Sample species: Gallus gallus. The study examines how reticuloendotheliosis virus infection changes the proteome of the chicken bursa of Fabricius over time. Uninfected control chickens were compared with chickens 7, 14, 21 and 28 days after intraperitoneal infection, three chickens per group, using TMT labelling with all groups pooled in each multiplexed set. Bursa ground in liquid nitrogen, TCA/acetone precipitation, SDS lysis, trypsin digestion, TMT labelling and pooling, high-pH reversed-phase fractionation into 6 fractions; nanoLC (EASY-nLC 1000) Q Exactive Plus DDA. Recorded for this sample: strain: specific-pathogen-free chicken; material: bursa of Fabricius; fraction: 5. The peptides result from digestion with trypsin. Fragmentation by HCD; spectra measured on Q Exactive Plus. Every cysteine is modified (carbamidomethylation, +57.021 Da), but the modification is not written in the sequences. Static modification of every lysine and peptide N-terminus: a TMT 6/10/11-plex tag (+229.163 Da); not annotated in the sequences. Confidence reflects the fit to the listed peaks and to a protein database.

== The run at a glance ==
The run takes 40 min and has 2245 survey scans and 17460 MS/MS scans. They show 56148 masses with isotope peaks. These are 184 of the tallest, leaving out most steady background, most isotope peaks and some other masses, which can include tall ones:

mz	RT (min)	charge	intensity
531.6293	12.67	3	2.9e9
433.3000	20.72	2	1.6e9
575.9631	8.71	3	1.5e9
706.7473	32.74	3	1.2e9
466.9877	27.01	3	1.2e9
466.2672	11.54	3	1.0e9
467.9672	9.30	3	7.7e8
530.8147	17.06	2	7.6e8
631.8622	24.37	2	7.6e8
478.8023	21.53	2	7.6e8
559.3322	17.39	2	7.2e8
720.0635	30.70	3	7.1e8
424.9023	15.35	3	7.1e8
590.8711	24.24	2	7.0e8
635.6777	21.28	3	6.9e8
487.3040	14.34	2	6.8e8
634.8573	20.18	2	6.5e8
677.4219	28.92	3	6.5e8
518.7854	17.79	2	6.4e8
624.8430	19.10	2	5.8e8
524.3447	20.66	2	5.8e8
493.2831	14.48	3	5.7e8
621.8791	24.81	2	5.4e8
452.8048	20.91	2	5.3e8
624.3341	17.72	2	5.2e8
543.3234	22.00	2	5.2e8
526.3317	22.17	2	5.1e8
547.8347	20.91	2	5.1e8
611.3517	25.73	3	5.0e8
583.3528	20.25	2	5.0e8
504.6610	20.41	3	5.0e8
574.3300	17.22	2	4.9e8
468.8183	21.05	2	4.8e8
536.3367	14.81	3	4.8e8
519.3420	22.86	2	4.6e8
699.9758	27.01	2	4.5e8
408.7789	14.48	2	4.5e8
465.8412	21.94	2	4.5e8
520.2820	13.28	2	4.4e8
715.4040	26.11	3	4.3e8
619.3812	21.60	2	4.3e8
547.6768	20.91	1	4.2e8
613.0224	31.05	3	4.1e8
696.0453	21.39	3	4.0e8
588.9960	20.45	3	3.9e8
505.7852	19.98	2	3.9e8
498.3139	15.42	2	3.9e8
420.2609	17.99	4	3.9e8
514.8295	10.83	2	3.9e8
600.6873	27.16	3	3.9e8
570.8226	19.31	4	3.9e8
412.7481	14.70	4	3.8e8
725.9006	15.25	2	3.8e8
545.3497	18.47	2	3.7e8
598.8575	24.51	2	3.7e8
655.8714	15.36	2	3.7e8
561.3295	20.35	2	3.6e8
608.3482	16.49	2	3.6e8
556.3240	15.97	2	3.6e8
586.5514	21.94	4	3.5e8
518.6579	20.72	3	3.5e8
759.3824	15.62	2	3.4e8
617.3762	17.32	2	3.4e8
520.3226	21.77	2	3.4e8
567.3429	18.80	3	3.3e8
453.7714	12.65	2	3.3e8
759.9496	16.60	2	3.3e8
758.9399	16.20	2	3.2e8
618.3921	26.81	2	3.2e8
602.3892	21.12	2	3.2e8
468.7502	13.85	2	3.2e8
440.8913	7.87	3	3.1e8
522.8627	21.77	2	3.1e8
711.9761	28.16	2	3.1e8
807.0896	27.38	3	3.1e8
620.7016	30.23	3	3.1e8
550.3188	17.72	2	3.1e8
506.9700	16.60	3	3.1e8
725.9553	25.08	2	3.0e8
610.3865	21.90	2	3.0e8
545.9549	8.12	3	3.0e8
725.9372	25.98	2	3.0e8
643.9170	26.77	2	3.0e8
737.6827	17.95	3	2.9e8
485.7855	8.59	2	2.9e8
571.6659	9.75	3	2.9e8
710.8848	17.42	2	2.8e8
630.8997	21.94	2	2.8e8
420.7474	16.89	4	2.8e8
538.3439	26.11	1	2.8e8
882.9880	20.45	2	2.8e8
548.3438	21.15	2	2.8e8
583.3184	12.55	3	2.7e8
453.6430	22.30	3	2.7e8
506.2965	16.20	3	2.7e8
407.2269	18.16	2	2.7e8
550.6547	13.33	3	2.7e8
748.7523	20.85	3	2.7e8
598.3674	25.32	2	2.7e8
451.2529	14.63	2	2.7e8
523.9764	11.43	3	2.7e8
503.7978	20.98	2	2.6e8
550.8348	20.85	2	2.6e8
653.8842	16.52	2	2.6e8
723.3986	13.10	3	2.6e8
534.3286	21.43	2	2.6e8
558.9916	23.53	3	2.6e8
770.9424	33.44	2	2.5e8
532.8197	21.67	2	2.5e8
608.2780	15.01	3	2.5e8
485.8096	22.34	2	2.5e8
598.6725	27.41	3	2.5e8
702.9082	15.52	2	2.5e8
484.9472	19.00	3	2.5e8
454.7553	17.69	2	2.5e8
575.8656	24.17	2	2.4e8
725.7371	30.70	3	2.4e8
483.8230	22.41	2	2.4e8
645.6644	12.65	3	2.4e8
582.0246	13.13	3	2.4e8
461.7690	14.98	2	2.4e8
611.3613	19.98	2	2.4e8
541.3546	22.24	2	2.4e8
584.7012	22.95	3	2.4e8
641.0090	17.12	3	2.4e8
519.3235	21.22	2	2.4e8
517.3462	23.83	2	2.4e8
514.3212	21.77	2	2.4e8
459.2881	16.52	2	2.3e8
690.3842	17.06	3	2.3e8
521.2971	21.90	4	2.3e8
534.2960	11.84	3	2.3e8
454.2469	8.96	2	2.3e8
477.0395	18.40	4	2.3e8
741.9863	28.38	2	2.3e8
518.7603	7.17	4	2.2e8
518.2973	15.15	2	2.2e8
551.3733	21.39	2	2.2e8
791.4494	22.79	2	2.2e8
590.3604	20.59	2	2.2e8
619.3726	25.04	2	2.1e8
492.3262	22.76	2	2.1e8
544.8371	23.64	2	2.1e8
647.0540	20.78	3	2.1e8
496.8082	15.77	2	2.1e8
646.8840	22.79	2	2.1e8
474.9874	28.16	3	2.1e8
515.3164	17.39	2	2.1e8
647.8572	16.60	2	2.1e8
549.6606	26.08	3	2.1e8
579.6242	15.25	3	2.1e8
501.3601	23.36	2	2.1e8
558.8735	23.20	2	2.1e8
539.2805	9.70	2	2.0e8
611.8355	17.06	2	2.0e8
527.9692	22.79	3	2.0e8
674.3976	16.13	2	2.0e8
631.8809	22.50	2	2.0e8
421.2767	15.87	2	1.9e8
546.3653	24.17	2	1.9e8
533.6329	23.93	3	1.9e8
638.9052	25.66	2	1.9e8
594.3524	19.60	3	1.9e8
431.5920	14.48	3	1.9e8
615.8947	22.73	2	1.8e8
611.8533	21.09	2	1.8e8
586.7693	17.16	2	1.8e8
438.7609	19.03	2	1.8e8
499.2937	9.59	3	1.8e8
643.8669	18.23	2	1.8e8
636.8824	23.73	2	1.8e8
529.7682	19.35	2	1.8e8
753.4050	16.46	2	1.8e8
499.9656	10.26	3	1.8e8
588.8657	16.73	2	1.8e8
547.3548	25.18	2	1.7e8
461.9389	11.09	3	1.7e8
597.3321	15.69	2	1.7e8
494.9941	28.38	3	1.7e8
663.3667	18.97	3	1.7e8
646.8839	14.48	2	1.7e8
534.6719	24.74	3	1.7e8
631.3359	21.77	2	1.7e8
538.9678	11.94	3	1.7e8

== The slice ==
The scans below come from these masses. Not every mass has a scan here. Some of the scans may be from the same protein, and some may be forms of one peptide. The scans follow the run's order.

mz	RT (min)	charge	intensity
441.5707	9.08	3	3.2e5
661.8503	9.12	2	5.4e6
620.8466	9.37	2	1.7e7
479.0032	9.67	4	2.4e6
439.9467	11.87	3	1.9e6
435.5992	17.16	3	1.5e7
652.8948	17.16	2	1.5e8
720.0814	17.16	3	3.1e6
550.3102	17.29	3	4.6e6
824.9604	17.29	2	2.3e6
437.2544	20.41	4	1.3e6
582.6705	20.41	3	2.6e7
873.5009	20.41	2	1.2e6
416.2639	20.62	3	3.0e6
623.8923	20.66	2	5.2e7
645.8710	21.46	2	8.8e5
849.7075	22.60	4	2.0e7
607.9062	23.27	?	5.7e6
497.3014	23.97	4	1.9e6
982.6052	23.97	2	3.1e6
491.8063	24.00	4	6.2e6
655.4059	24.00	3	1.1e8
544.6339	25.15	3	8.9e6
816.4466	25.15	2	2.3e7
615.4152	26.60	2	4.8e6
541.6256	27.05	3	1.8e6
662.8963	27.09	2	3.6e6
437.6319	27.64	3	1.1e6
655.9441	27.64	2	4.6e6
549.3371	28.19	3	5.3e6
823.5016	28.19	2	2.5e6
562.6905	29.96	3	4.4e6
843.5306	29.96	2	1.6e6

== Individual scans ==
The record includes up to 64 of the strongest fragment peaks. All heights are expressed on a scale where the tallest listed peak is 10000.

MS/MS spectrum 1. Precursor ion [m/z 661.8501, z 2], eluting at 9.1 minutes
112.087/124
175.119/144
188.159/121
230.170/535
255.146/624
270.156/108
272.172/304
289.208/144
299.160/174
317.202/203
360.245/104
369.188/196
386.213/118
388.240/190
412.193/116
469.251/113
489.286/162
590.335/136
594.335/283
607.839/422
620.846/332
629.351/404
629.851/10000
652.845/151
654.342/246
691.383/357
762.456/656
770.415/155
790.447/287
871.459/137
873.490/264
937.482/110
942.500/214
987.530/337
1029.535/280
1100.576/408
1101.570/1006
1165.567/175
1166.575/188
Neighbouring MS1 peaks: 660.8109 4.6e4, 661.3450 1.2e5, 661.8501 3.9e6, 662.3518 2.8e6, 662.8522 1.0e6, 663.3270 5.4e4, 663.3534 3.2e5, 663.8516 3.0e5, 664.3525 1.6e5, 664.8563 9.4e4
Peak labels:
175.119 → y1 +R
272.172 → y2 +P
386.213 → y3 +N
317.202 → b1 +S
388.240 → b2 +A
489.286 → b3 +T
590.335 → b4 +T
691.383 → b5 +T
790.447 → b6 +V
937.482 → b7 +M[Oxidation]
255.146 → y2-NH3
369.188 → y3-NH3
469.251 → y4-CH4SO
770.415 → y7-CH4SO
871.459 → y8-CH4SO
942.500 → y9-CH4SO
873.490 → b7-CH4SO
987.530 → b8-CH4SO
289.208 → a1
360.245 → a2
762.456 → a6
629.851 → p-CH4SO 2+
652.845 → p-H2O 2+
112.087 → imm R-NH3
230.170 → intact tag
Possible peptides:
1. SATTTVM[Oxidation]NPR, 0.99
From: Integrin beta (ITGB2, A0A8V0YJ29)

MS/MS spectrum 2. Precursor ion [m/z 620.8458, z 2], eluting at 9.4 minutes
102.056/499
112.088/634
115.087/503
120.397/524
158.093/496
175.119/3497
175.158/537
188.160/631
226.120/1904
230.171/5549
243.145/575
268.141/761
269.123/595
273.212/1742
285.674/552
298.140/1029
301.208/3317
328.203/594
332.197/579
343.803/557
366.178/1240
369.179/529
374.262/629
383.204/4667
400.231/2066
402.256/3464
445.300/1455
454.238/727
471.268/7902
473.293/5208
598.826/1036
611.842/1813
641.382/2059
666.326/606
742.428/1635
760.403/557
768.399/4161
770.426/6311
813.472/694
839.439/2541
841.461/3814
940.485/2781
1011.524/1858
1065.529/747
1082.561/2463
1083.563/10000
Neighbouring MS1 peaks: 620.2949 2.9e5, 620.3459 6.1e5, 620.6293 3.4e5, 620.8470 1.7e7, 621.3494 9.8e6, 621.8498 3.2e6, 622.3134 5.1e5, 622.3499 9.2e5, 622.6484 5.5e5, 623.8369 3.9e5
Peak labels:
175.119 → y1 +R
400.231 → y3 +PQ
471.268 → y4 +A
768.399 → y7 +PAE
839.439 → y8 +A
940.485 → y9 +T
301.208 → b1 +A
402.256 → b2 +T
473.293 → b3 +A
641.382 → b5 +PA
770.426 → b6 +E
841.461 → b7 +A
158.093 → y1-NH3
383.204 → y3-NH3
454.238 → y4-NH3
273.212 → a1
374.262 → a2
445.300 → a3
742.428 → a6
813.472 → a7
611.842 → p-H2O 2+
226.120 → PQ internal
298.140 → PAE internal
369.179 → APAE internal
102.056 → imm E
112.088 → imm R-NH3
230.171 → intact tag
Possible peptides:
1. ATAPAEAPQR, 0.99
From: TPX2, microtubule nucleation factor (TPX2, A0A8V0YGC2)

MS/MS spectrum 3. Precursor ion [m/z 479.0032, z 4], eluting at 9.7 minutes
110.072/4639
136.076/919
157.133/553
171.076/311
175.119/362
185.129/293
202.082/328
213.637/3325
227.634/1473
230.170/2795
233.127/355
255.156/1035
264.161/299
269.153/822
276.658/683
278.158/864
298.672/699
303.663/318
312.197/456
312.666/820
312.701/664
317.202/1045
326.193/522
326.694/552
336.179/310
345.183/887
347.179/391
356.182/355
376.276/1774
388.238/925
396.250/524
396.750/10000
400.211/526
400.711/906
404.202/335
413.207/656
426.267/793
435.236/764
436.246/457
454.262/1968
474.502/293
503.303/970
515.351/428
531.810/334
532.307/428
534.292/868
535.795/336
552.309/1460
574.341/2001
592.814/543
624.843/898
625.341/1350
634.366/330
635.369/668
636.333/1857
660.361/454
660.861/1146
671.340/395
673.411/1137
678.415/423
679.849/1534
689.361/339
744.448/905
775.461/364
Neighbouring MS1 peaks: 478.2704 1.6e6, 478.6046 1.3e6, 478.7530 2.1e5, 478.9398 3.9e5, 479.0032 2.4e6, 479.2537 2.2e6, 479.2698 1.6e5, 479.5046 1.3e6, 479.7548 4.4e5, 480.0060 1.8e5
Peak labels:
376.276 → y1 +K
396.750 → y4 2+ +PYR
535.795 → y6 2+ +YD
592.814 → y7 2+ +N
636.333 → y8 2+ +S
679.849 → y9 2+ +S
317.202 → b1 +S
454.262 → b2 +H
227.634 → b2 2+
278.158 → b3 2+ +T
515.351 → y2-NH3
678.415 → y3-NH3
775.461 → y4-NH3
388.238 → y4-NH3 2+
671.340 → y9-NH3 2+
436.246 → b2-H2O
269.153 → b3-H2O 2+
312.666 → b4-H2O 2+
356.182 → b5-H2O 2+
413.207 → b6-H2O 2+
426.267 → a2
474.502 → p-H2O 4+
202.082 → SN internal
110.072 → imm H
136.076 → imm Y
230.170 → intact tag
Possible peptides:
1. SHTSSNYDPYRK, 0.99
From: Cyclin-dependent kinase 12 (CDK12, E1BUG0)

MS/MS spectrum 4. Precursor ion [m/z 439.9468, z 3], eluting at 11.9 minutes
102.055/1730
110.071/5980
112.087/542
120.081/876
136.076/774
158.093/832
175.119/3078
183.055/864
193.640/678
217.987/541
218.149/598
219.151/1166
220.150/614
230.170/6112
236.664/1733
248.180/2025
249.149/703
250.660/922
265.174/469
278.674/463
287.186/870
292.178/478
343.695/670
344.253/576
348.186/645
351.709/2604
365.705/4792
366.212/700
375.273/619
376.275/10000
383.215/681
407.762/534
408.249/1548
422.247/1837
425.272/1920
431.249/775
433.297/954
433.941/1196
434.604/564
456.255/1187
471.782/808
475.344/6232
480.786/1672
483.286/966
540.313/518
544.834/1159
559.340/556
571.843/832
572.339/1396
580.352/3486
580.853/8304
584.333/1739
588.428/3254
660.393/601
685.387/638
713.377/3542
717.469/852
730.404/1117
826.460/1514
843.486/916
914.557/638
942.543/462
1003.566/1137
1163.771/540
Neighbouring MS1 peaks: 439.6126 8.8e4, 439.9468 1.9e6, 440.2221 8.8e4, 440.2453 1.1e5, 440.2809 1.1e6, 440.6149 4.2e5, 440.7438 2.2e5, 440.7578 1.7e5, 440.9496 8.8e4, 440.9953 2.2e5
Peak labels:
376.275 → y1 +K
475.344 → y2 +V
588.428 → y3 +L
717.469 → y4 +E
193.640 → b1 2+ +R
250.660 → b2 2+ +N
730.404 → b4 +TE
365.705 → b4 2+
843.486 → b5 +L
422.247 → b5 2+
471.782 → b6 2+ +V
914.557 → y6-H2O
483.286 → b2-NH3
584.333 → b3-NH3
292.178 → b3-H2O 2+
713.377 → b4-NH3
826.460 → b5-NH3
433.941 → p-H2O 3+
102.055 → imm E
112.087 → imm R-NH3
230.170 → intact tag
Possible peptides:
1. RNTELVK, 0.95
From: Deubiquitinating protein VCPIP1 (VCPIP1, A0A8V0X7P8)

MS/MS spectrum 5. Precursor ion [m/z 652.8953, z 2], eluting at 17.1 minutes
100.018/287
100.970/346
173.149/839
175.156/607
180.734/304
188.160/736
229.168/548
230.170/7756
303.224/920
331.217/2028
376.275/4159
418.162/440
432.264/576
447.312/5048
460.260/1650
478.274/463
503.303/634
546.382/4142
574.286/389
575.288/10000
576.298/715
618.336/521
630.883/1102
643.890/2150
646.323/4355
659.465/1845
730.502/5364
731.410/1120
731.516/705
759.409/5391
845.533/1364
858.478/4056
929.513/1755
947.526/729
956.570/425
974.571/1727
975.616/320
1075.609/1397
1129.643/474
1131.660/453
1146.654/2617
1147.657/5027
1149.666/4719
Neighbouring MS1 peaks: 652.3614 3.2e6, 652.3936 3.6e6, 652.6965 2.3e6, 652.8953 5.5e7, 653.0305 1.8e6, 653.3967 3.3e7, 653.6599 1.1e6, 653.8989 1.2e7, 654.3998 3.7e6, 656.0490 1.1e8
Peak labels:
376.275 → y1 +K
447.312 → y2 +A
546.382 → y3 +V
659.465 → y4 +I
730.502 → y5 +A
845.533 → y6 +D
974.571 → y7 +E
331.217 → b1 +T
460.260 → b2 +E
575.288 → b3 +D
646.323 → b4 +A
759.409 → b5 +I
858.478 → b6 +V
929.513 → b7 +A
303.224 → a1
432.264 → a2
731.410 → a5
643.890 → p-H2O 2+
230.170 → intact tag
Possible peptides:
1. TEDAIVAK, 0.99
From: Protein disulfide-isomerase A4 (PDIA4, A0A8V0XTG7)

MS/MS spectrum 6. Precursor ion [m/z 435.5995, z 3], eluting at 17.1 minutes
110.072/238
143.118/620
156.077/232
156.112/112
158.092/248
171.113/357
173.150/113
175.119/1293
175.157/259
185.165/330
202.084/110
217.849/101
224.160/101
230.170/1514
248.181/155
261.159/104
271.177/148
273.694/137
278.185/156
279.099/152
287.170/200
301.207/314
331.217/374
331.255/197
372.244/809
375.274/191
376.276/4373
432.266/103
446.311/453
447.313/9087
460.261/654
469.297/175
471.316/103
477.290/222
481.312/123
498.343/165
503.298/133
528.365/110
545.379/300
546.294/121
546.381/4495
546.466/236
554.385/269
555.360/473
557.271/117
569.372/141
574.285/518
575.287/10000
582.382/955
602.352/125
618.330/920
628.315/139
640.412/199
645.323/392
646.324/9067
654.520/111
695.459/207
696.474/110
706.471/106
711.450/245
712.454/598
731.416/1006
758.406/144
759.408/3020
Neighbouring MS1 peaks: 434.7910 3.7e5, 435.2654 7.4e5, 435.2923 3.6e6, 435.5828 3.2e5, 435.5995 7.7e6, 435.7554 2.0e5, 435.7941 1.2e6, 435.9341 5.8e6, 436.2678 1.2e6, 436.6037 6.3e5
The same neutral mass as scan 5, at another charge and at about the same time. Shared peaks include scan 5's b1, b2, b3, b4, b5, y1, y2 and y3.
Peak labels:
376.276 → y1 +K
447.313 → y2 +A
224.160 → y2 2+
546.381 → y3 +V
273.694 → y3 2+
331.217 → b1 +T
460.261 → b2 +E
575.287 → b3 +D
646.324 → b4 +A
759.408 → b5 +I
628.315 → b4-H2O
432.266 → a2
618.330 → a4
731.416 → a5
143.118 → VA-CO internal
171.113 → VA internal
230.170 → intact tag
Possible peptides:
1. TEDAIVAK, 0.99
From: Protein disulfide-isomerase A4 (PDIA4, A0A8V0XTG7)

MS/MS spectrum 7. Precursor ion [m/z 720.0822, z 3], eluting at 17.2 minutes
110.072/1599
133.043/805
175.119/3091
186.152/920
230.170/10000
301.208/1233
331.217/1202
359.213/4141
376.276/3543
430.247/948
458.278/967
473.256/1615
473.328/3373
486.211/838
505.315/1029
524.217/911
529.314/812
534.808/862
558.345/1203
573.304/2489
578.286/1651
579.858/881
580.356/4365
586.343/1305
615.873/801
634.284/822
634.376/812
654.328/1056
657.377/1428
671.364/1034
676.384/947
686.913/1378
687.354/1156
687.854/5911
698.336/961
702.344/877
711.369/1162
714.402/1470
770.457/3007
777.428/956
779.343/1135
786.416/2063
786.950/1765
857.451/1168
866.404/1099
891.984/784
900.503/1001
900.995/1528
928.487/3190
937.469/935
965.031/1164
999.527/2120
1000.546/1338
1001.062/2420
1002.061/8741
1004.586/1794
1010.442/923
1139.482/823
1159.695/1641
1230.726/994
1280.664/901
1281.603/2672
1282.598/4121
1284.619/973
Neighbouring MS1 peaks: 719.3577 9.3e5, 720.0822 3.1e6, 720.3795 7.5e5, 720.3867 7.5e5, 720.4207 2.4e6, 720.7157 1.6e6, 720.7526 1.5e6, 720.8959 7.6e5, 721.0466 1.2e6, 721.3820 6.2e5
Peak labels:
376.276 → y1 +K
505.315 → y2 +E
1159.695 → y6
580.356 → y6 2+
1230.726 → y7 +A
615.873 → y7 2+
686.913 → y9 2+ +AA
786.950 → y11 2+ +AE
900.503 → y13 2+ +NL
359.213 → b1 +E
473.256 → b2 +N
586.343 → b3 +L
657.377 → b4 +A
786.416 → b5 +E
857.451 → b6 +A
928.487 → b7 +A
999.527 → b8 +A
891.984 → b13 2+
331.217 → a1
558.345 → a3
714.402 → p-NH3 3+
230.170 → intact tag
Possible peptides:
1. ENLAEAAAPAKEEK, 0.99
From: Paralemmin-1 (PALM, Q9YGL6)

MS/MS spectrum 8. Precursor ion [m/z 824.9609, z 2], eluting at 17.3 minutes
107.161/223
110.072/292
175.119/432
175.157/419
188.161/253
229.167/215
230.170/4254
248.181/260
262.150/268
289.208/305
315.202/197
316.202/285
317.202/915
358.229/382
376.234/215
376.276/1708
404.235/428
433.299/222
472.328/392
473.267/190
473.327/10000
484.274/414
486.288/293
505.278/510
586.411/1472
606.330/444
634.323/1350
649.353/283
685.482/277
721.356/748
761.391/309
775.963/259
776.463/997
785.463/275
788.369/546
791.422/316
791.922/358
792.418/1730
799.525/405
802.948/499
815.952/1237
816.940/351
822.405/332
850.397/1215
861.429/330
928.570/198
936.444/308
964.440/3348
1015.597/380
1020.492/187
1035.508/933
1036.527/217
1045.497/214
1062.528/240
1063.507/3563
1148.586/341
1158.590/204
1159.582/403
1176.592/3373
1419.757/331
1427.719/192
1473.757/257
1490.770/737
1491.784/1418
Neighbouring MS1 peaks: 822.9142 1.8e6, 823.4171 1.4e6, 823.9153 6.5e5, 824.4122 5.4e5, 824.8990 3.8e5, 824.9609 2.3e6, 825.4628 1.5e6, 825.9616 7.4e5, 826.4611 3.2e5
Peak labels:
376.276 → y1 +K
473.327 → y2 +P
586.411 → y3 +L
685.482 → y4 +V
799.525 → y5 +N
928.570 → y6 +E
1015.597 → y7 +S
317.202 → b1 +S
404.235 → b2 +S
505.278 → b3 +T
634.323 → b4 +E
721.356 → b5 +S
850.397 → b6 +E
964.440 → b7 +N
1063.507 → b8 +V
1176.592 → b9 +L
1045.497 → b8-H2O
1158.590 → b9-H2O
289.208 → a1
606.330 → a4
822.405 → a6
936.444 → a7
1035.508 → a8
815.952 → p-H2O 2+
230.170 → intact tag
Possible peptides:
1. SSTESENVLPK, 0.99
From: SR-related CTD associated factor 11 (SCAF11, A0A8V0YU33)

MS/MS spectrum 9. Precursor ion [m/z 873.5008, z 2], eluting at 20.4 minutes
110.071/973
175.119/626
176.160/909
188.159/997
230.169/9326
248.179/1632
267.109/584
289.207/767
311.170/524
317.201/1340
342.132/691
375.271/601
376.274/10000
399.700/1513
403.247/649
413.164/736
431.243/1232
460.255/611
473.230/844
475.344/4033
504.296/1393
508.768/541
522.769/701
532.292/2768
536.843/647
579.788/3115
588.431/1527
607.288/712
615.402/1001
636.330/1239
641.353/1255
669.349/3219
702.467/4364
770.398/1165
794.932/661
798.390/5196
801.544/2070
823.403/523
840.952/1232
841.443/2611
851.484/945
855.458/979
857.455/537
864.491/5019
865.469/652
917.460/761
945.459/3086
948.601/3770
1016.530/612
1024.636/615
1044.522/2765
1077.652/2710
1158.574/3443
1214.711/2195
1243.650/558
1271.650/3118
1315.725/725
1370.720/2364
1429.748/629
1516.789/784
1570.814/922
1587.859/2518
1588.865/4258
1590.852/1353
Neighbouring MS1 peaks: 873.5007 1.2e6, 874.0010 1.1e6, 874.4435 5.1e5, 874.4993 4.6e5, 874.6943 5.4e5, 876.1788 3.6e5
Peak labels:
376.274 → y1 +K
475.344 → y2 +V
588.431 → y3 +L
702.467 → y4 +N
801.544 → y5 +V
948.601 → y6 +F
1077.652 → y7 +E
1214.711 → y8 +H
317.201 → b1 +S
431.243 → b2 +N
532.292 → b3 +T
669.349 → b4 +H
798.390 → b5 +E
399.700 → b5 2+
945.459 → b6 +F
473.230 → b6 2+
1044.522 → b7 +V
522.769 → b7 2+
1158.574 → b8 +N
579.788 → b8 2+
1271.650 → b9 +L
636.330 → b9 2+
1370.720 → b10 +V
289.207 → a1
403.247 → a2
504.296 → a3
641.353 → a4
770.398 → a5
917.460 → a6
1016.530 → a7
864.491 → p-H2O 2+
267.109 → HE internal
110.071 → imm H
230.169 → intact tag
Possible peptides:
1. SNTHEFVNLVK, 0.99
From: VPS26 retromer complex component A (VPS26A, A0A8V0ZRW8)

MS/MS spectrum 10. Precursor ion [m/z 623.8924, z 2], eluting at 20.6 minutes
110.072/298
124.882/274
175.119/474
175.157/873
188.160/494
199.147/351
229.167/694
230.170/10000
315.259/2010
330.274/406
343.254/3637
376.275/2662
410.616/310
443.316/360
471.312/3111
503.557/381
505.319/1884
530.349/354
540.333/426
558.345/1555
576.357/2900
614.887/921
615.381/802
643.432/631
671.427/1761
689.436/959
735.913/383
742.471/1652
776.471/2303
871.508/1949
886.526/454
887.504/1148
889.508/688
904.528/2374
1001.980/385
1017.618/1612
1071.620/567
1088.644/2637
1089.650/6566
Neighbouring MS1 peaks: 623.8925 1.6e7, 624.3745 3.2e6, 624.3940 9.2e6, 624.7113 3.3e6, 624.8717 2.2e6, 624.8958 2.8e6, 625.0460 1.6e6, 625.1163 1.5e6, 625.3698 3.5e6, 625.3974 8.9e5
Peak labels:
376.275 → y1 +K
505.319 → y2 +E
576.357 → y3 +A
689.436 → y4 +L
776.471 → y5 +S
904.528 → y6 +Q
343.254 → b1 +L
471.312 → b2 +Q
558.345 → b3 +S
671.427 → b4 +L
742.471 → b5 +A
871.508 → b6 +E
886.526 → y6-H2O
887.504 → y6-NH3
540.333 → b3-H2O
315.259 → a1
443.316 → a2
530.349 → a3
643.432 → a4
614.887 → p-H2O 2+
615.381 → p-NH3 2+
230.170 → intact tag
Possible peptides:
1. LQSLAEK, 0.99
From: DNA damage-binding protein 1 (DDB1, Q805F9)

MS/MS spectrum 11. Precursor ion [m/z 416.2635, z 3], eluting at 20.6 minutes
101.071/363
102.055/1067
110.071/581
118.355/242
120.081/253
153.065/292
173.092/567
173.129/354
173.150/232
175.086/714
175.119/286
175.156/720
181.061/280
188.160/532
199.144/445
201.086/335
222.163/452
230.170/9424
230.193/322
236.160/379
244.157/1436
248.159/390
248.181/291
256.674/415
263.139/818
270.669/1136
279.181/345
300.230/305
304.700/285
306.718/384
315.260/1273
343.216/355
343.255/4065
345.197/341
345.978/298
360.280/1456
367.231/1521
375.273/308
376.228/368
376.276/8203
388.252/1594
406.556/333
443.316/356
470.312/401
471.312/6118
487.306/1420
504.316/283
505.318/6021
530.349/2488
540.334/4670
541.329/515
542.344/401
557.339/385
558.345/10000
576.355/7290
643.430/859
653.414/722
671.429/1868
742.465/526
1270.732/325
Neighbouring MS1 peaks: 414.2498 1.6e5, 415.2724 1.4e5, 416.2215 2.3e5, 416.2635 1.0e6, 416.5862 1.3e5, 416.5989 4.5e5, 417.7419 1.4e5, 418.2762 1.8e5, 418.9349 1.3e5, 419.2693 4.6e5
Same neutral mass as scan 10, at another charge and at about the same time. The peaks in common include that scan's b1, b2, b3, b4, b5, y1, y2 and y3.
Peak labels:
376.276 → y1 +K
505.318 → y2 +E
576.355 → y3 +A
343.255 → b1 +L
471.312 → b2 +Q
558.345 → b3 +S
671.429 → b4 +L
742.465 → b5 +A
487.306 → y2-H2O
244.157 → y2-H2O 2+
540.334 → b3-H2O
653.414 → b4-H2O
315.260 → a1
443.316 → a2
530.349 → a3
643.430 → a4
173.092 → AE-CO internal
201.086 → AE internal
101.071 → imm Q
102.055 → imm E
230.170 → intact tag
Possible peptides:
1. LQSLAEK, 0.99
From: DNA damage-binding protein 1 (DDB1, Q805F9)

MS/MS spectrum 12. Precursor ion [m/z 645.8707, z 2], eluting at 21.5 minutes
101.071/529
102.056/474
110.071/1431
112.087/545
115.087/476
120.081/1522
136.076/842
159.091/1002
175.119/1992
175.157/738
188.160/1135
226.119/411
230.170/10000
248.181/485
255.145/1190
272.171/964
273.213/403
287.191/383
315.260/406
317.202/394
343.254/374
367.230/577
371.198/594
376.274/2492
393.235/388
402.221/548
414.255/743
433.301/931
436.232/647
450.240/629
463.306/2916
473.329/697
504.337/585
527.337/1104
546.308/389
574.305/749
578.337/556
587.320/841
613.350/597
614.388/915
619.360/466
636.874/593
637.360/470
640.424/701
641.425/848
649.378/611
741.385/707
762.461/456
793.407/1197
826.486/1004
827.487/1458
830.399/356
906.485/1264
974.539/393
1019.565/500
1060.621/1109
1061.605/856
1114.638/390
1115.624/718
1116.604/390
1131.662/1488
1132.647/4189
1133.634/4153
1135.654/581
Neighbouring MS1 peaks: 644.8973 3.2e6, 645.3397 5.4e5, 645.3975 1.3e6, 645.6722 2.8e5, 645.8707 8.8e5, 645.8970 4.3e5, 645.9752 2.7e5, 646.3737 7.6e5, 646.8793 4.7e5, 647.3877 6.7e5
Peak labels:
175.119 → y1 +R
272.171 → y2 +P
974.539 → y8
317.202 → b1 +S
793.407 → b5
906.485 → b6 +L
1019.565 → b7 +L
255.145 → y2-NH3
636.874 → p-H2O 2+
637.360 → p-NH3 2+
101.071 → imm Q
112.087 → imm R-NH3
120.081 → imm F
230.170 → intact tag
Possible peptides:
1. SNQSFLLPR, 0.60
2. anything else, 0.40
From: Tumor suppressor BRCA2 (brca2, Q8UW79), if the peptide is right

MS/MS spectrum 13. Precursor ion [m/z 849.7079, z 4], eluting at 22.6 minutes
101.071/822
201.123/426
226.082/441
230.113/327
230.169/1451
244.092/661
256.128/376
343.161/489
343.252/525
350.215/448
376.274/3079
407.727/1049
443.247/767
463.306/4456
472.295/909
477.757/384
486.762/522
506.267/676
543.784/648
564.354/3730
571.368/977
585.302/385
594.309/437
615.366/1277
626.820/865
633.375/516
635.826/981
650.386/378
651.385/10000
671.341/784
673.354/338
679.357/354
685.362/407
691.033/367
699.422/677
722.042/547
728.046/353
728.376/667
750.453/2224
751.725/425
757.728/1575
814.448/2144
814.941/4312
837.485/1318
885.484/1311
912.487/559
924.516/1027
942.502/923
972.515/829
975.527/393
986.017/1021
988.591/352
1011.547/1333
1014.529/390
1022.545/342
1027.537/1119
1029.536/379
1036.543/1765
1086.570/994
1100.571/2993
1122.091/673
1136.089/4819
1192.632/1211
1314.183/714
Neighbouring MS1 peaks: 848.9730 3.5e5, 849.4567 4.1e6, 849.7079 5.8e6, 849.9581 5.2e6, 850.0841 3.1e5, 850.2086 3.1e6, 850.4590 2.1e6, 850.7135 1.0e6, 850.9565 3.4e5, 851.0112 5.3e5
Peak labels:
376.274 → y1 +K
463.306 → y2 +S
564.354 → y3 +T
651.385 → y4 +S
750.453 → y5 +V
837.485 → y6 +S
924.516 → y7 +S
1011.547 → y8 +S
343.252 → b1 +I
472.295 → b2 +E
571.368 → b3 +V
699.422 → b4 +Q
814.448 → b5 +D
885.484 → b6 +A
972.515 → b7 +S
1029.536 → b8 +G
814.941 → b14 2+
942.502 → b17 2+ +PSA
986.017 → b18 2+ +S
1036.543 → b19 2+ +T
1100.571 → b20 2+ +Q
1136.089 → b21 2+ +A
1192.632 → b22 2+ +L
633.375 → y4-H2O
1027.537 → b19-H2O 2+
1314.183 → b25-H2O 2+
201.123 → LS internal
230.113 → TQ internal
244.092 → QD internal
256.128 → PSA internal
343.161 → VQD internal
101.071 → imm Q
230.169 → intact tag
Possible peptides:
1. IEVQDASGGTTALRPSASTQALSSSVSTSK as its M+1 isotope, 0.99
From: DNA damage-binding protein 1 (DDB1, Q805F9)

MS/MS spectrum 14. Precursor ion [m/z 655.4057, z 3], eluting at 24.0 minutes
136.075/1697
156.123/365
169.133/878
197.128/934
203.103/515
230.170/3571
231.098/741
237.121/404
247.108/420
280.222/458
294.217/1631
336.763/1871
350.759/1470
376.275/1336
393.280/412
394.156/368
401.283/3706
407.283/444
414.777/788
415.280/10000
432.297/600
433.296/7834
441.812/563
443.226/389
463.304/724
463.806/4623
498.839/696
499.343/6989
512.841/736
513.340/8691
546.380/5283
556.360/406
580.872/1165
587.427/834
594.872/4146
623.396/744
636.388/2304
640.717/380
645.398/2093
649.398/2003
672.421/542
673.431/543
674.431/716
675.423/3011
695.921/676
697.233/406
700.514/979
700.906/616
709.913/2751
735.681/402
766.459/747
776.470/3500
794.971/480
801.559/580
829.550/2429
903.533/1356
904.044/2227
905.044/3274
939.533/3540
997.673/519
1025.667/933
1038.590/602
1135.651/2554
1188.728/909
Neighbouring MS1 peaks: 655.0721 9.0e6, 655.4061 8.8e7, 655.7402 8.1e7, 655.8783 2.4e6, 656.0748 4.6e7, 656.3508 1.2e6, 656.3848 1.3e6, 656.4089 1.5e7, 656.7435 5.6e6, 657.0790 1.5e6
Peak labels:
376.275 → y1 +K
433.296 → y2 +G
546.380 → y3 +L
675.423 → y4 +E
776.470 → y5 +T
939.533 → y6 +Y
1135.651 → y8 +PV
587.427 → b1 +K
294.217 → b1 2+
700.514 → b2 +L
350.759 → b2 2+
829.550 → b3 +E
415.280 → b3 2+
463.806 → b4 2+ +P
1025.667 → b5 +V
513.340 → b5 2+
1188.728 → b6 +Y
594.872 → b6 2+
645.398 → b7 2+ +T
709.913 → b8 2+ +E
766.459 → b9 2+ +L
794.971 → b10 2+ +G
636.388 → b7-H2O 2+
700.906 → b8-H2O 2+
801.559 → a3
997.673 → a5
649.398 → p-H2O 3+
169.133 → PV-CO internal
197.128 → PV internal
203.103 → TE-CO internal
231.098 → TE internal
136.075 → imm Y
230.170 → intact tag
Possible peptides:
1. KLEPVYTELGK, 0.99
From: Protein disulfide-isomerase A4 (PDIA4, A0A8V0XTG7)

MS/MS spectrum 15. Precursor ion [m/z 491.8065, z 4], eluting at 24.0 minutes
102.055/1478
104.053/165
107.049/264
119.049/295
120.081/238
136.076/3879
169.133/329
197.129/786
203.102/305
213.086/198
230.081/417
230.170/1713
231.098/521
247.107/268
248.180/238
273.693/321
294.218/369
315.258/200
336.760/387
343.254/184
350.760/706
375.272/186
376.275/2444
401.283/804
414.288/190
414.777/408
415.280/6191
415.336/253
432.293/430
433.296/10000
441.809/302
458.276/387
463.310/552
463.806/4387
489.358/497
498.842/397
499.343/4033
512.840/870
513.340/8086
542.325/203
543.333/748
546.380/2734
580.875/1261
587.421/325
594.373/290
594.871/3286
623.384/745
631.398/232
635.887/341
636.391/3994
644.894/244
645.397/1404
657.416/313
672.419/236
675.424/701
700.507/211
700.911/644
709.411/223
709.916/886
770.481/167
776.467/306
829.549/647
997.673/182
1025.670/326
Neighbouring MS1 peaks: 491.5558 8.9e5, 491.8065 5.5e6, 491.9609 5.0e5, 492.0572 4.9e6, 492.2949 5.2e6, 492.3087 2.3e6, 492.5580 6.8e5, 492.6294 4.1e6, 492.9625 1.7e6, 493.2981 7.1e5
The same neutral mass as scan 14, at another charge and at about the same time. The peaks in common include scan 14's b6 2+, b7 2+, b8 2+, y1, y2, y3, y4 and y5.
Peak labels:
376.275 → y1 +K
433.296 → y2 +G
546.380 → y3 +L
273.693 → y3 2+
675.424 → y4 +E
776.467 → y5 +T
587.421 → b1 +K
294.218 → b1 2+
700.507 → b2 +L
350.760 → b2 2+
829.549 → b3 +E
415.280 → b3 2+
463.806 → b4 2+ +P
1025.670 → b5 +V
513.340 → b5 2+
594.871 → b6 2+ +Y
645.397 → b7 2+ +T
709.916 → b8 2+ +E
657.416 → y4-H2O
636.391 → b7-H2O 2+
700.911 → b8-H2O 2+
997.673 → a5
169.133 → PV-CO internal
197.129 → PV internal
203.102 → TE-CO internal
213.086 → TE-H2O internal
231.098 → TE internal
102.055 → imm E
136.076 → imm Y
230.170 → intact tag
Possible peptides:
1. KLEPVYTELGK, 0.99
From: Protein disulfide-isomerase A4 (PDIA4, A0A8V0XTG7)

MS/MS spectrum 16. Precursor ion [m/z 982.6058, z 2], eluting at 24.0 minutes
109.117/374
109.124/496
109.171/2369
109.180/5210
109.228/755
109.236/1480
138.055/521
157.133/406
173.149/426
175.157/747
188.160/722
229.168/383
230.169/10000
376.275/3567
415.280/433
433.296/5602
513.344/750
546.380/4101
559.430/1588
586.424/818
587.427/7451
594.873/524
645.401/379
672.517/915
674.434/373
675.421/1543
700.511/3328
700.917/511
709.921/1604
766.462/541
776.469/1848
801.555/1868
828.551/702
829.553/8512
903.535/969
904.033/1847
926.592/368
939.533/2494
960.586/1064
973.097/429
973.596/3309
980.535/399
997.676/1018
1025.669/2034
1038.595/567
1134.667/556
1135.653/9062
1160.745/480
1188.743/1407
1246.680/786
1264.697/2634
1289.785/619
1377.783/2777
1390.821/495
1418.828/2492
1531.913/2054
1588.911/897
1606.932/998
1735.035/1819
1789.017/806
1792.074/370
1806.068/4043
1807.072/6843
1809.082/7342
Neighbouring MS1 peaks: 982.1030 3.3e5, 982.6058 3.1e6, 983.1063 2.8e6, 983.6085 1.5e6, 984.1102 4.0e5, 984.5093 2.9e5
Same neutral mass as scan 15, in a different charge state and at about the same time. Recurring here: scan 15's b6 2+, b7 2+, b8 2+, y1, y2, y3, y4 and y5.
Peak labels:
376.275 → y1 +K
433.296 → y2 +G
546.380 → y3 +L
675.421 → y4 +E
776.469 → y5 +T
939.533 → y6 +Y
1038.595 → y7 +V
1135.653 → y8 +P
1264.697 → y9 +E
1377.783 → y10 +L
587.427 → b1 +K
700.511 → b2 +L
829.553 → b3 +E
1025.669 → b5 +PV
513.344 → b5 2+
1188.743 → b6 +Y
594.873 → b6 2+
1289.785 → b7 +T
645.401 → b7 2+
1418.828 → b8 +E
709.921 → b8 2+
1531.913 → b9 +L
766.462 → b9 2+
1246.680 → y9-H2O
700.917 → b8-H2O 2+
559.430 → a1
672.517 → a2
801.555 → a3
997.676 → a5
1160.745 → a6
973.596 → p-H2O 2+
230.169 → intact tag
Possible peptides:
1. KLEPVYTELGK, 0.99
From: Protein disulfide-isomerase A4 (PDIA4, A0A8V0XTG7)

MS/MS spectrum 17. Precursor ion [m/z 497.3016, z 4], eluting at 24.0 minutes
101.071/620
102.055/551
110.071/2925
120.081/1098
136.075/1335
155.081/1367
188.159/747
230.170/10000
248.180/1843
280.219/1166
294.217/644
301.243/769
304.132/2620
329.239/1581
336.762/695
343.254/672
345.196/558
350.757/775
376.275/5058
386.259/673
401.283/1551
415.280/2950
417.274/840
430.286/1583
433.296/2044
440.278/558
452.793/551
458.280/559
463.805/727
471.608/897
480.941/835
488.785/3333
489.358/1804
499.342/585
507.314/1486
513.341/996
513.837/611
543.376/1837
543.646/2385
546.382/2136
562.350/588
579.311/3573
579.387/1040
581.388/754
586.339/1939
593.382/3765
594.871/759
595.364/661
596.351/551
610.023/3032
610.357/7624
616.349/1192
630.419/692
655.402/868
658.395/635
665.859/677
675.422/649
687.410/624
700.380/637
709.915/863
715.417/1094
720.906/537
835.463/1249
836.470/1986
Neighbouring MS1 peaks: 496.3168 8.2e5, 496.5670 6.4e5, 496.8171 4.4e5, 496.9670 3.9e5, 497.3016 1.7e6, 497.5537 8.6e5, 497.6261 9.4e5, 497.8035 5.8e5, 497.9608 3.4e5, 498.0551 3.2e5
Compared with scan 16, the neutral mass is about 21.98 Da heavier. The peaks in common include that scan's b5 2+, b6 2+, y1, y2 and y3. Moved by the same mass, divided by the ion's charge: that scan's b8 2+ to 720.906.
Peak labels:
376.275 → y1 +K
433.296 → y2 +G
546.382 → y3 +L
579.311 → y8 2+
700.380 → y10 2+ +LE
294.217 → b1 2+ +K
350.757 → b2 2+ +L
415.280 → b3 2+ +E
463.805 → b4 2+ +P
513.341 → b5 2+ +V
594.871 → b6 2+ +Y
720.906 → b8 2+ +TE[Cation:Na]
102.055 → imm E
136.075 → imm Y
230.170 → intact tag
Possible peptides:
1. KLEPVYTELGK with a sodium ion in place of a proton (+21.982 Da) (unlocalised), 0.90
From: Protein disulfide-isomerase A4 (PDIA4, A0A8V0XTG7)

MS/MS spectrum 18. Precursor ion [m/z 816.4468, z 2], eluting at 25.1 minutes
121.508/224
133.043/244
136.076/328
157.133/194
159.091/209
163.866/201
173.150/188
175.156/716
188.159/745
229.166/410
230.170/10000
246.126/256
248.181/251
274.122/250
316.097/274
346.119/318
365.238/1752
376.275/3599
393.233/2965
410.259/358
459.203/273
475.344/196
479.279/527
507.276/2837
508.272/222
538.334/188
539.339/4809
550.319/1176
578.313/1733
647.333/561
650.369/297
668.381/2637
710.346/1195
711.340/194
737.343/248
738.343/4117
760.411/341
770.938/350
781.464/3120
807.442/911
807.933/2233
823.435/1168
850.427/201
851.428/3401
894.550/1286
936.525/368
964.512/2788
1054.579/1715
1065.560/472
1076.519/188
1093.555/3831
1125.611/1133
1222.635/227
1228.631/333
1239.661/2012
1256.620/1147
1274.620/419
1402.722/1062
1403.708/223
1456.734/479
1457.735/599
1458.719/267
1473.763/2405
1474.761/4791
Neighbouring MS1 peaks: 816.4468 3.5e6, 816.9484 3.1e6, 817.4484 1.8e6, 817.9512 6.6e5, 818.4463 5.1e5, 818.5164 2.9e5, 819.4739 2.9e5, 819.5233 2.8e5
Peak labels:
376.275 → y1 +K
539.339 → y2 +Y
668.381 → y3 +E
781.464 → y4 +L
894.550 → y5 +I
1054.579 → y6 +C
1125.611 → y7 +A
1239.661 → y8 +N
393.233 → b1 +Y
507.276 → b2 +N
578.313 → b3 +A
738.343 → b4 +C
851.428 → b5 +I
964.512 → b6 +L
1093.555 → b7 +E
1256.620 → b8 +Y
650.369 → y3-H2O
1222.635 → y8-NH3
1076.519 → b7-NH3
365.238 → a1
479.279 → a2
550.319 → a3
710.346 → a4
823.435 → a5
1065.560 → a7
807.442 → p-H2O 2+
807.933 → p-NH3 2+
246.126 → CI-CO internal
274.122 → CI internal
346.119 → NAC internal
459.203 → NACI internal
133.043 → imm C(cam)
136.076 → imm Y
230.170 → intact tag
Possible peptides:
1. YNACILEYK, 0.99
From: DNA damage-binding protein 1 (DDB1, Q805F9)

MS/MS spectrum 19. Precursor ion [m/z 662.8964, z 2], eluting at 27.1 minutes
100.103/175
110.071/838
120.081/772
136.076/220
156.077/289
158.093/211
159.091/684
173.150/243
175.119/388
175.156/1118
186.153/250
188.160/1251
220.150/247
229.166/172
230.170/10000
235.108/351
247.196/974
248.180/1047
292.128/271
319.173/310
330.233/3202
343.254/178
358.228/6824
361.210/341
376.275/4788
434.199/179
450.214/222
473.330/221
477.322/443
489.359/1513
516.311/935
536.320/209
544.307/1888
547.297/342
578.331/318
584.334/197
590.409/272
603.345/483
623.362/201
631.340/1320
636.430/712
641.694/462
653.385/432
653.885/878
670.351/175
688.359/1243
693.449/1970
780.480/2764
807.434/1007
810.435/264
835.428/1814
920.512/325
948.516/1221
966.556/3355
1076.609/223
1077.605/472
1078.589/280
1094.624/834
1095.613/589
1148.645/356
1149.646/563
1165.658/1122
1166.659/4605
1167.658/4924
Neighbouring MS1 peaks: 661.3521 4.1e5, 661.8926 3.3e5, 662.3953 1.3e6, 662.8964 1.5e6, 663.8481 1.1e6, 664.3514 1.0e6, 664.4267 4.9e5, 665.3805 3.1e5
Peak labels:
376.275 → y1 +K
489.359 → y2 +L
636.430 → y3 +F
693.449 → y4 +G
780.480 → y5 +S
966.556 → y6 +W
358.228 → b1 +Q
544.307 → b2 +W
631.340 → b3 +S
688.359 → b4 +G
835.428 → b5 +F
948.516 → b6 +L
670.351 → b4-H2O
330.233 → a1
516.311 → a2
603.345 → a3
807.434 → a5
920.512 → a6
653.385 → p-H2O 2+
653.885 → p-NH3 2+
292.128 → SGF internal
120.081 → imm F
159.091 → imm W
230.170 → intact tag
Possible peptides:
1. QWSGFLK as its M+1 isotope, 0.99
From: Phospholipid scramblase (PLSCR1, A0A8V0YSF0)

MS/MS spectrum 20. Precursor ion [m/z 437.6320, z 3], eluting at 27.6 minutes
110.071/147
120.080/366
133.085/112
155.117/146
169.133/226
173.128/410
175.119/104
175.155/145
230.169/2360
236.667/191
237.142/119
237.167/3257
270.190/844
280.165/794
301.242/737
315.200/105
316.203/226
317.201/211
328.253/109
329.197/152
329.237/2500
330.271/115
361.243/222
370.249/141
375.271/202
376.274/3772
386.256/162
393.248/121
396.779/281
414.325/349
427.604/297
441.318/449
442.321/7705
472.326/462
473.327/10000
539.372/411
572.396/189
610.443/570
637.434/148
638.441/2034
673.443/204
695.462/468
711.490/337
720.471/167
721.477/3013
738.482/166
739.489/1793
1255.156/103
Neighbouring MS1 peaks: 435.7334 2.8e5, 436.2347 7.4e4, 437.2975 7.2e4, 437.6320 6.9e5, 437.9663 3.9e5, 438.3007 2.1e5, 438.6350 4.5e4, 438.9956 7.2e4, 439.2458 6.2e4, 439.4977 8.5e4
Peak labels:
376.274 → y1 +K
473.327 → y2 +P
237.167 → y2 2+
572.396 → y3 +V
673.443 → y4 +T
329.237 → b1 +V
442.321 → b2 +L
539.372 → b3 +P
638.441 → b4 +V
739.489 → b5 +T
721.477 → b5-H2O
301.242 → a1
414.325 → a2
610.443 → a4
711.490 → a5
230.169 → intact tag
Possible peptides:
1. VLPVTVPK, 0.99
From: TPX2, microtubule nucleation factor (TPX2, A0A8V0YGC2)

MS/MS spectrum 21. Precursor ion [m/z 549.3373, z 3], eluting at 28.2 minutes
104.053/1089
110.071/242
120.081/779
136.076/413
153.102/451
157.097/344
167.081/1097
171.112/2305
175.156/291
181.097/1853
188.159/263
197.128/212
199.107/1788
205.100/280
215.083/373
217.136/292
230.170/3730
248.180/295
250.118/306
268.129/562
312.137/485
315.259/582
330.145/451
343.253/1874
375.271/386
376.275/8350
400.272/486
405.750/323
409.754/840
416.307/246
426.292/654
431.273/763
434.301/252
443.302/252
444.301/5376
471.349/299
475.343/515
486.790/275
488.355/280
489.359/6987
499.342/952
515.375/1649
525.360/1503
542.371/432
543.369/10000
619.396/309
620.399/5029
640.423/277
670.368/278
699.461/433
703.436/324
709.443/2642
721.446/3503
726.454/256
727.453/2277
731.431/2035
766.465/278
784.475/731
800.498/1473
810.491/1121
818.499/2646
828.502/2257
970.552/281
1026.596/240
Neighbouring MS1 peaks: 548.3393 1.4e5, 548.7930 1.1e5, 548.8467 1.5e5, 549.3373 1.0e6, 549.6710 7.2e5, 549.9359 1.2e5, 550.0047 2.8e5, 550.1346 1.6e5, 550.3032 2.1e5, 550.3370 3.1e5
Peak labels:
376.275 → y1 +K
489.359 → y2 +L
620.399 → y3 +M
721.446 → y4 +T
818.499 → y5 +P
409.754 → y5 2+
343.253 → b1 +L
444.301 → b2 +T
543.369 → b3 +V
640.423 → b4 +P
727.453 → b5 +S
828.502 → b6 +T
1026.596 → b8 +PT
471.349 → y2-H2O
703.436 → y4-H2O
426.292 → b2-H2O
525.360 → b3-H2O
709.443 → b5-H2O
810.491 → b6-H2O
315.259 → a1
416.307 → a2
515.375 → a3
699.461 → a5
171.112 → TP-CO internal
181.097 → TP-H2O internal
197.128 → VP internal
199.107 → TP internal
312.137 → PTM-H2O internal
330.145 → PTM internal
104.053 → imm M
230.170 → intact tag
Possible peptides:
1. LTVPSTPTMLK, 0.99
From: TPX2, microtubule nucleation factor (TPX2, A0A8V0YGC2)

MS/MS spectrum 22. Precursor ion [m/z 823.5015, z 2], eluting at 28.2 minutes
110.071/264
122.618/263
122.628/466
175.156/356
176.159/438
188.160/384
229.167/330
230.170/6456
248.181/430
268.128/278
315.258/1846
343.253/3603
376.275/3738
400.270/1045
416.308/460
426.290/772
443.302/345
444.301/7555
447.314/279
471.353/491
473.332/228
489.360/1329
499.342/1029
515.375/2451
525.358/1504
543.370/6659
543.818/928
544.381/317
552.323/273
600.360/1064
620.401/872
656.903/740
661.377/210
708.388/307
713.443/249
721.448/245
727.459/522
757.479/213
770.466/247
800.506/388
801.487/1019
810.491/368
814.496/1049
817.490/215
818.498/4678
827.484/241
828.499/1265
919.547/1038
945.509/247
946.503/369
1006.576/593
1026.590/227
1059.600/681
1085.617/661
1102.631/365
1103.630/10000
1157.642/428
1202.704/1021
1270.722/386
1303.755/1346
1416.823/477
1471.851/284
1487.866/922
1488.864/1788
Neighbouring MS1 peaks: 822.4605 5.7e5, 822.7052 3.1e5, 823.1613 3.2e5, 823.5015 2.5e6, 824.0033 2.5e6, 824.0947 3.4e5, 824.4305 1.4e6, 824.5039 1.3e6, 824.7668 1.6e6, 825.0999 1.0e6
The same neutral mass as scan 21, at another charge and at about the same time. The peaks in common include scan 21's b5, b6, b8, y1, y2, y3, y4 and y5.
Peak labels:
376.275 → y1 +K
489.360 → y2 +L
620.401 → y3 +M
721.448 → y4 +T
818.498 → y5 +P
919.547 → y6 +T
1006.576 → y7 +S
1103.630 → y8 +P
552.323 → y8 2+
1202.704 → y9 +V
1303.755 → y10 +T
343.253 → b1 +L
444.301 → b2 +T
543.370 → b3 +V
727.459 → b5 +PS
828.499 → b6 +T
1026.590 → b8 +PT
1157.642 → b9 +M
1270.722 → b10 +L
1085.617 → y8-H2O
426.290 → b2-H2O
525.358 → b3-H2O
810.491 → b6-H2O
315.258 → a1
416.308 → a2
515.375 → a3
800.506 → a6
814.496 → p-H2O 2+
230.170 → intact tag
Possible peptides:
1. LTVPSTPTMLK, 0.99
From: TPX2, microtubule nucleation factor (TPX2, A0A8V0YGC2)

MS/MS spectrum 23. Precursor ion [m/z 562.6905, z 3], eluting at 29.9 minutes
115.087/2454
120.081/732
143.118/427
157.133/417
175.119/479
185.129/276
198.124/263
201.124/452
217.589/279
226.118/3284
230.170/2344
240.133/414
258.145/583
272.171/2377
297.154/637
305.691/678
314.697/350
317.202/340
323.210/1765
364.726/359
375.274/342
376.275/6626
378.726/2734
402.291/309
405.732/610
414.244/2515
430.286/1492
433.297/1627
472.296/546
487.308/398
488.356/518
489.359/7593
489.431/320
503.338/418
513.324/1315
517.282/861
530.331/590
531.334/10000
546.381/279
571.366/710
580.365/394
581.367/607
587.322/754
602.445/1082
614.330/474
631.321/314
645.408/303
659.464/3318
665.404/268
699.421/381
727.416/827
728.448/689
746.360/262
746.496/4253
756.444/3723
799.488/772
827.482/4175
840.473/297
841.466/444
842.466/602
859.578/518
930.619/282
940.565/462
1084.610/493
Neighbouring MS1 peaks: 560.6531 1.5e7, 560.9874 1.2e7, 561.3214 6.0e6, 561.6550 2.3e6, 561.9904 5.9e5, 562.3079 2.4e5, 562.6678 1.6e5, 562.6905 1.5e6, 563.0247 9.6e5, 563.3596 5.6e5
Peak labels:
376.275 → y1 +K
489.359 → y2 +I
602.445 → y3 +I
659.464 → y4 +G
746.496 → y5 +S
859.578 → y6 +L
930.619 → y7 +A
317.202 → b1 +S
430.286 → b2 +I
531.334 → b3 +T
756.444 → b5 +PQ
827.482 → b6 +A
940.565 → b7 +L
1084.610 → b9 +SG
513.324 → b3-H2O
402.291 → a2
503.338 → a3
728.448 → a5
799.488 → a6
157.133 → AL-CO internal
185.129 → AL internal
198.124 → PQ-CO internal
201.124 → LS internal
226.118 → PQ internal
240.133 → LSG-H2O internal
258.145 → LSG internal
297.154 → PQA internal
230.170 → intact tag
Possible peptides:
1. SITPQALSGIIK, 0.99
From: [histone H3]-dimethyl-L-lysine(36) demethylase (KDM2A, A0A1D5NW01)

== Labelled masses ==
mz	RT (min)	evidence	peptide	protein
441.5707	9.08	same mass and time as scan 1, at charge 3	SATTTVM[Oxidation]NPR	ITGB2
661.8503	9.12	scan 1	SATTTVM[Oxidation]NPR	ITGB2
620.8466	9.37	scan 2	ATAPAEAPQR	TPX2
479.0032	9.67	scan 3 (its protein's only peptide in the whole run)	SHTSSNYDPYRK	CDK12 (rests on one peptide)
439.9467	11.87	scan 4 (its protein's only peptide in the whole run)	RNTELVK	VCPIP1 (rests on one peptide)
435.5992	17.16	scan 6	TEDAIVAK	PDIA4
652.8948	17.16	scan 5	TEDAIVAK	PDIA4
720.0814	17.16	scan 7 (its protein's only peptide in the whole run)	ENLAEAAAPAKEEK	PALM (rests on one peptide)
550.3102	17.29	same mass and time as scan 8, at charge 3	SSTESENVLPK	SCAF11
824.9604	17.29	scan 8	SSTESENVLPK	SCAF11
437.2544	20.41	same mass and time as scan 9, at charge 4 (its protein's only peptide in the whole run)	SNTHEFVNLVK	VPS26A (rests on one peptide)
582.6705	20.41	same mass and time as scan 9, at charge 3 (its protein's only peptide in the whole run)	SNTHEFVNLVK	VPS26A (rests on one peptide)
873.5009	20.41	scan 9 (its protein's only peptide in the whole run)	SNTHEFVNLVK	VPS26A (rests on one peptide)
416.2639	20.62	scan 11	LQSLAEK	DDB1
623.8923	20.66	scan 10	LQSLAEK	DDB1
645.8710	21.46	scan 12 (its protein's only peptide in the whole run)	SNQSFLLPR (uncertain)	brca2, if the peptide is right (rests on one peptide)
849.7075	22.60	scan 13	IEVQDASGGTTALRPSASTQALSSSVSTSK as its M+1 isotope	DDB1
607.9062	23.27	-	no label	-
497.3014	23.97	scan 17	KLEPVYTELGK plus a sodium ion in place of a proton (+21.982 Da), site not determined	PDIA4
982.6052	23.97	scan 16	KLEPVYTELGK	PDIA4
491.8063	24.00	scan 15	KLEPVYTELGK	PDIA4
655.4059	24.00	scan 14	KLEPVYTELGK	PDIA4
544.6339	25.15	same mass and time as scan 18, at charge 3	YNACILEYK	DDB1
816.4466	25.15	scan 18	YNACILEYK	DDB1
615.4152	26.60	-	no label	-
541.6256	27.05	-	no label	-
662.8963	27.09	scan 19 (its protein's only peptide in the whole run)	QWSGFLK as its M+1 isotope	PLSCR1 (rests on one peptide)
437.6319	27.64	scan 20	VLPVTVPK	TPX2
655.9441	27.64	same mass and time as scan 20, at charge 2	VLPVTVPK	TPX2
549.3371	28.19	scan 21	LTVPSTPTMLK	TPX2
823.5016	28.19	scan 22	LTVPSTPTMLK	TPX2
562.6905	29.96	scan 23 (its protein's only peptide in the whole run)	SITPQALSGIIK	KDM2A (rests on one peptide)
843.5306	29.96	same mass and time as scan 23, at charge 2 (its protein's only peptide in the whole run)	SITPQALSGIIK	KDM2A (rests on one peptide)

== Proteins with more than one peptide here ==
- Scans 2, 20, 21 and 22: 3 peptides of TPX2, microtubule nucleation factor (TPX2, A0A8V0YGC2). These scans cover residues 102-111, 186-196 and 476-483 of its 746 residues.
- Scans 5, 6, 14, 15, 16 and 17: 2 peptides of Protein disulfide-isomerase A4 (PDIA4, A0A8V0XTG7). These scans cover residues 152-159 and 557-567 of its 642 residues.
- Scans 10, 11, 13 and 18: 3 peptides of DNA damage-binding protein 1 (DDB1, Q805F9). These scans cover residues 84-92, 740-769 and 858-864 of its 1140 residues.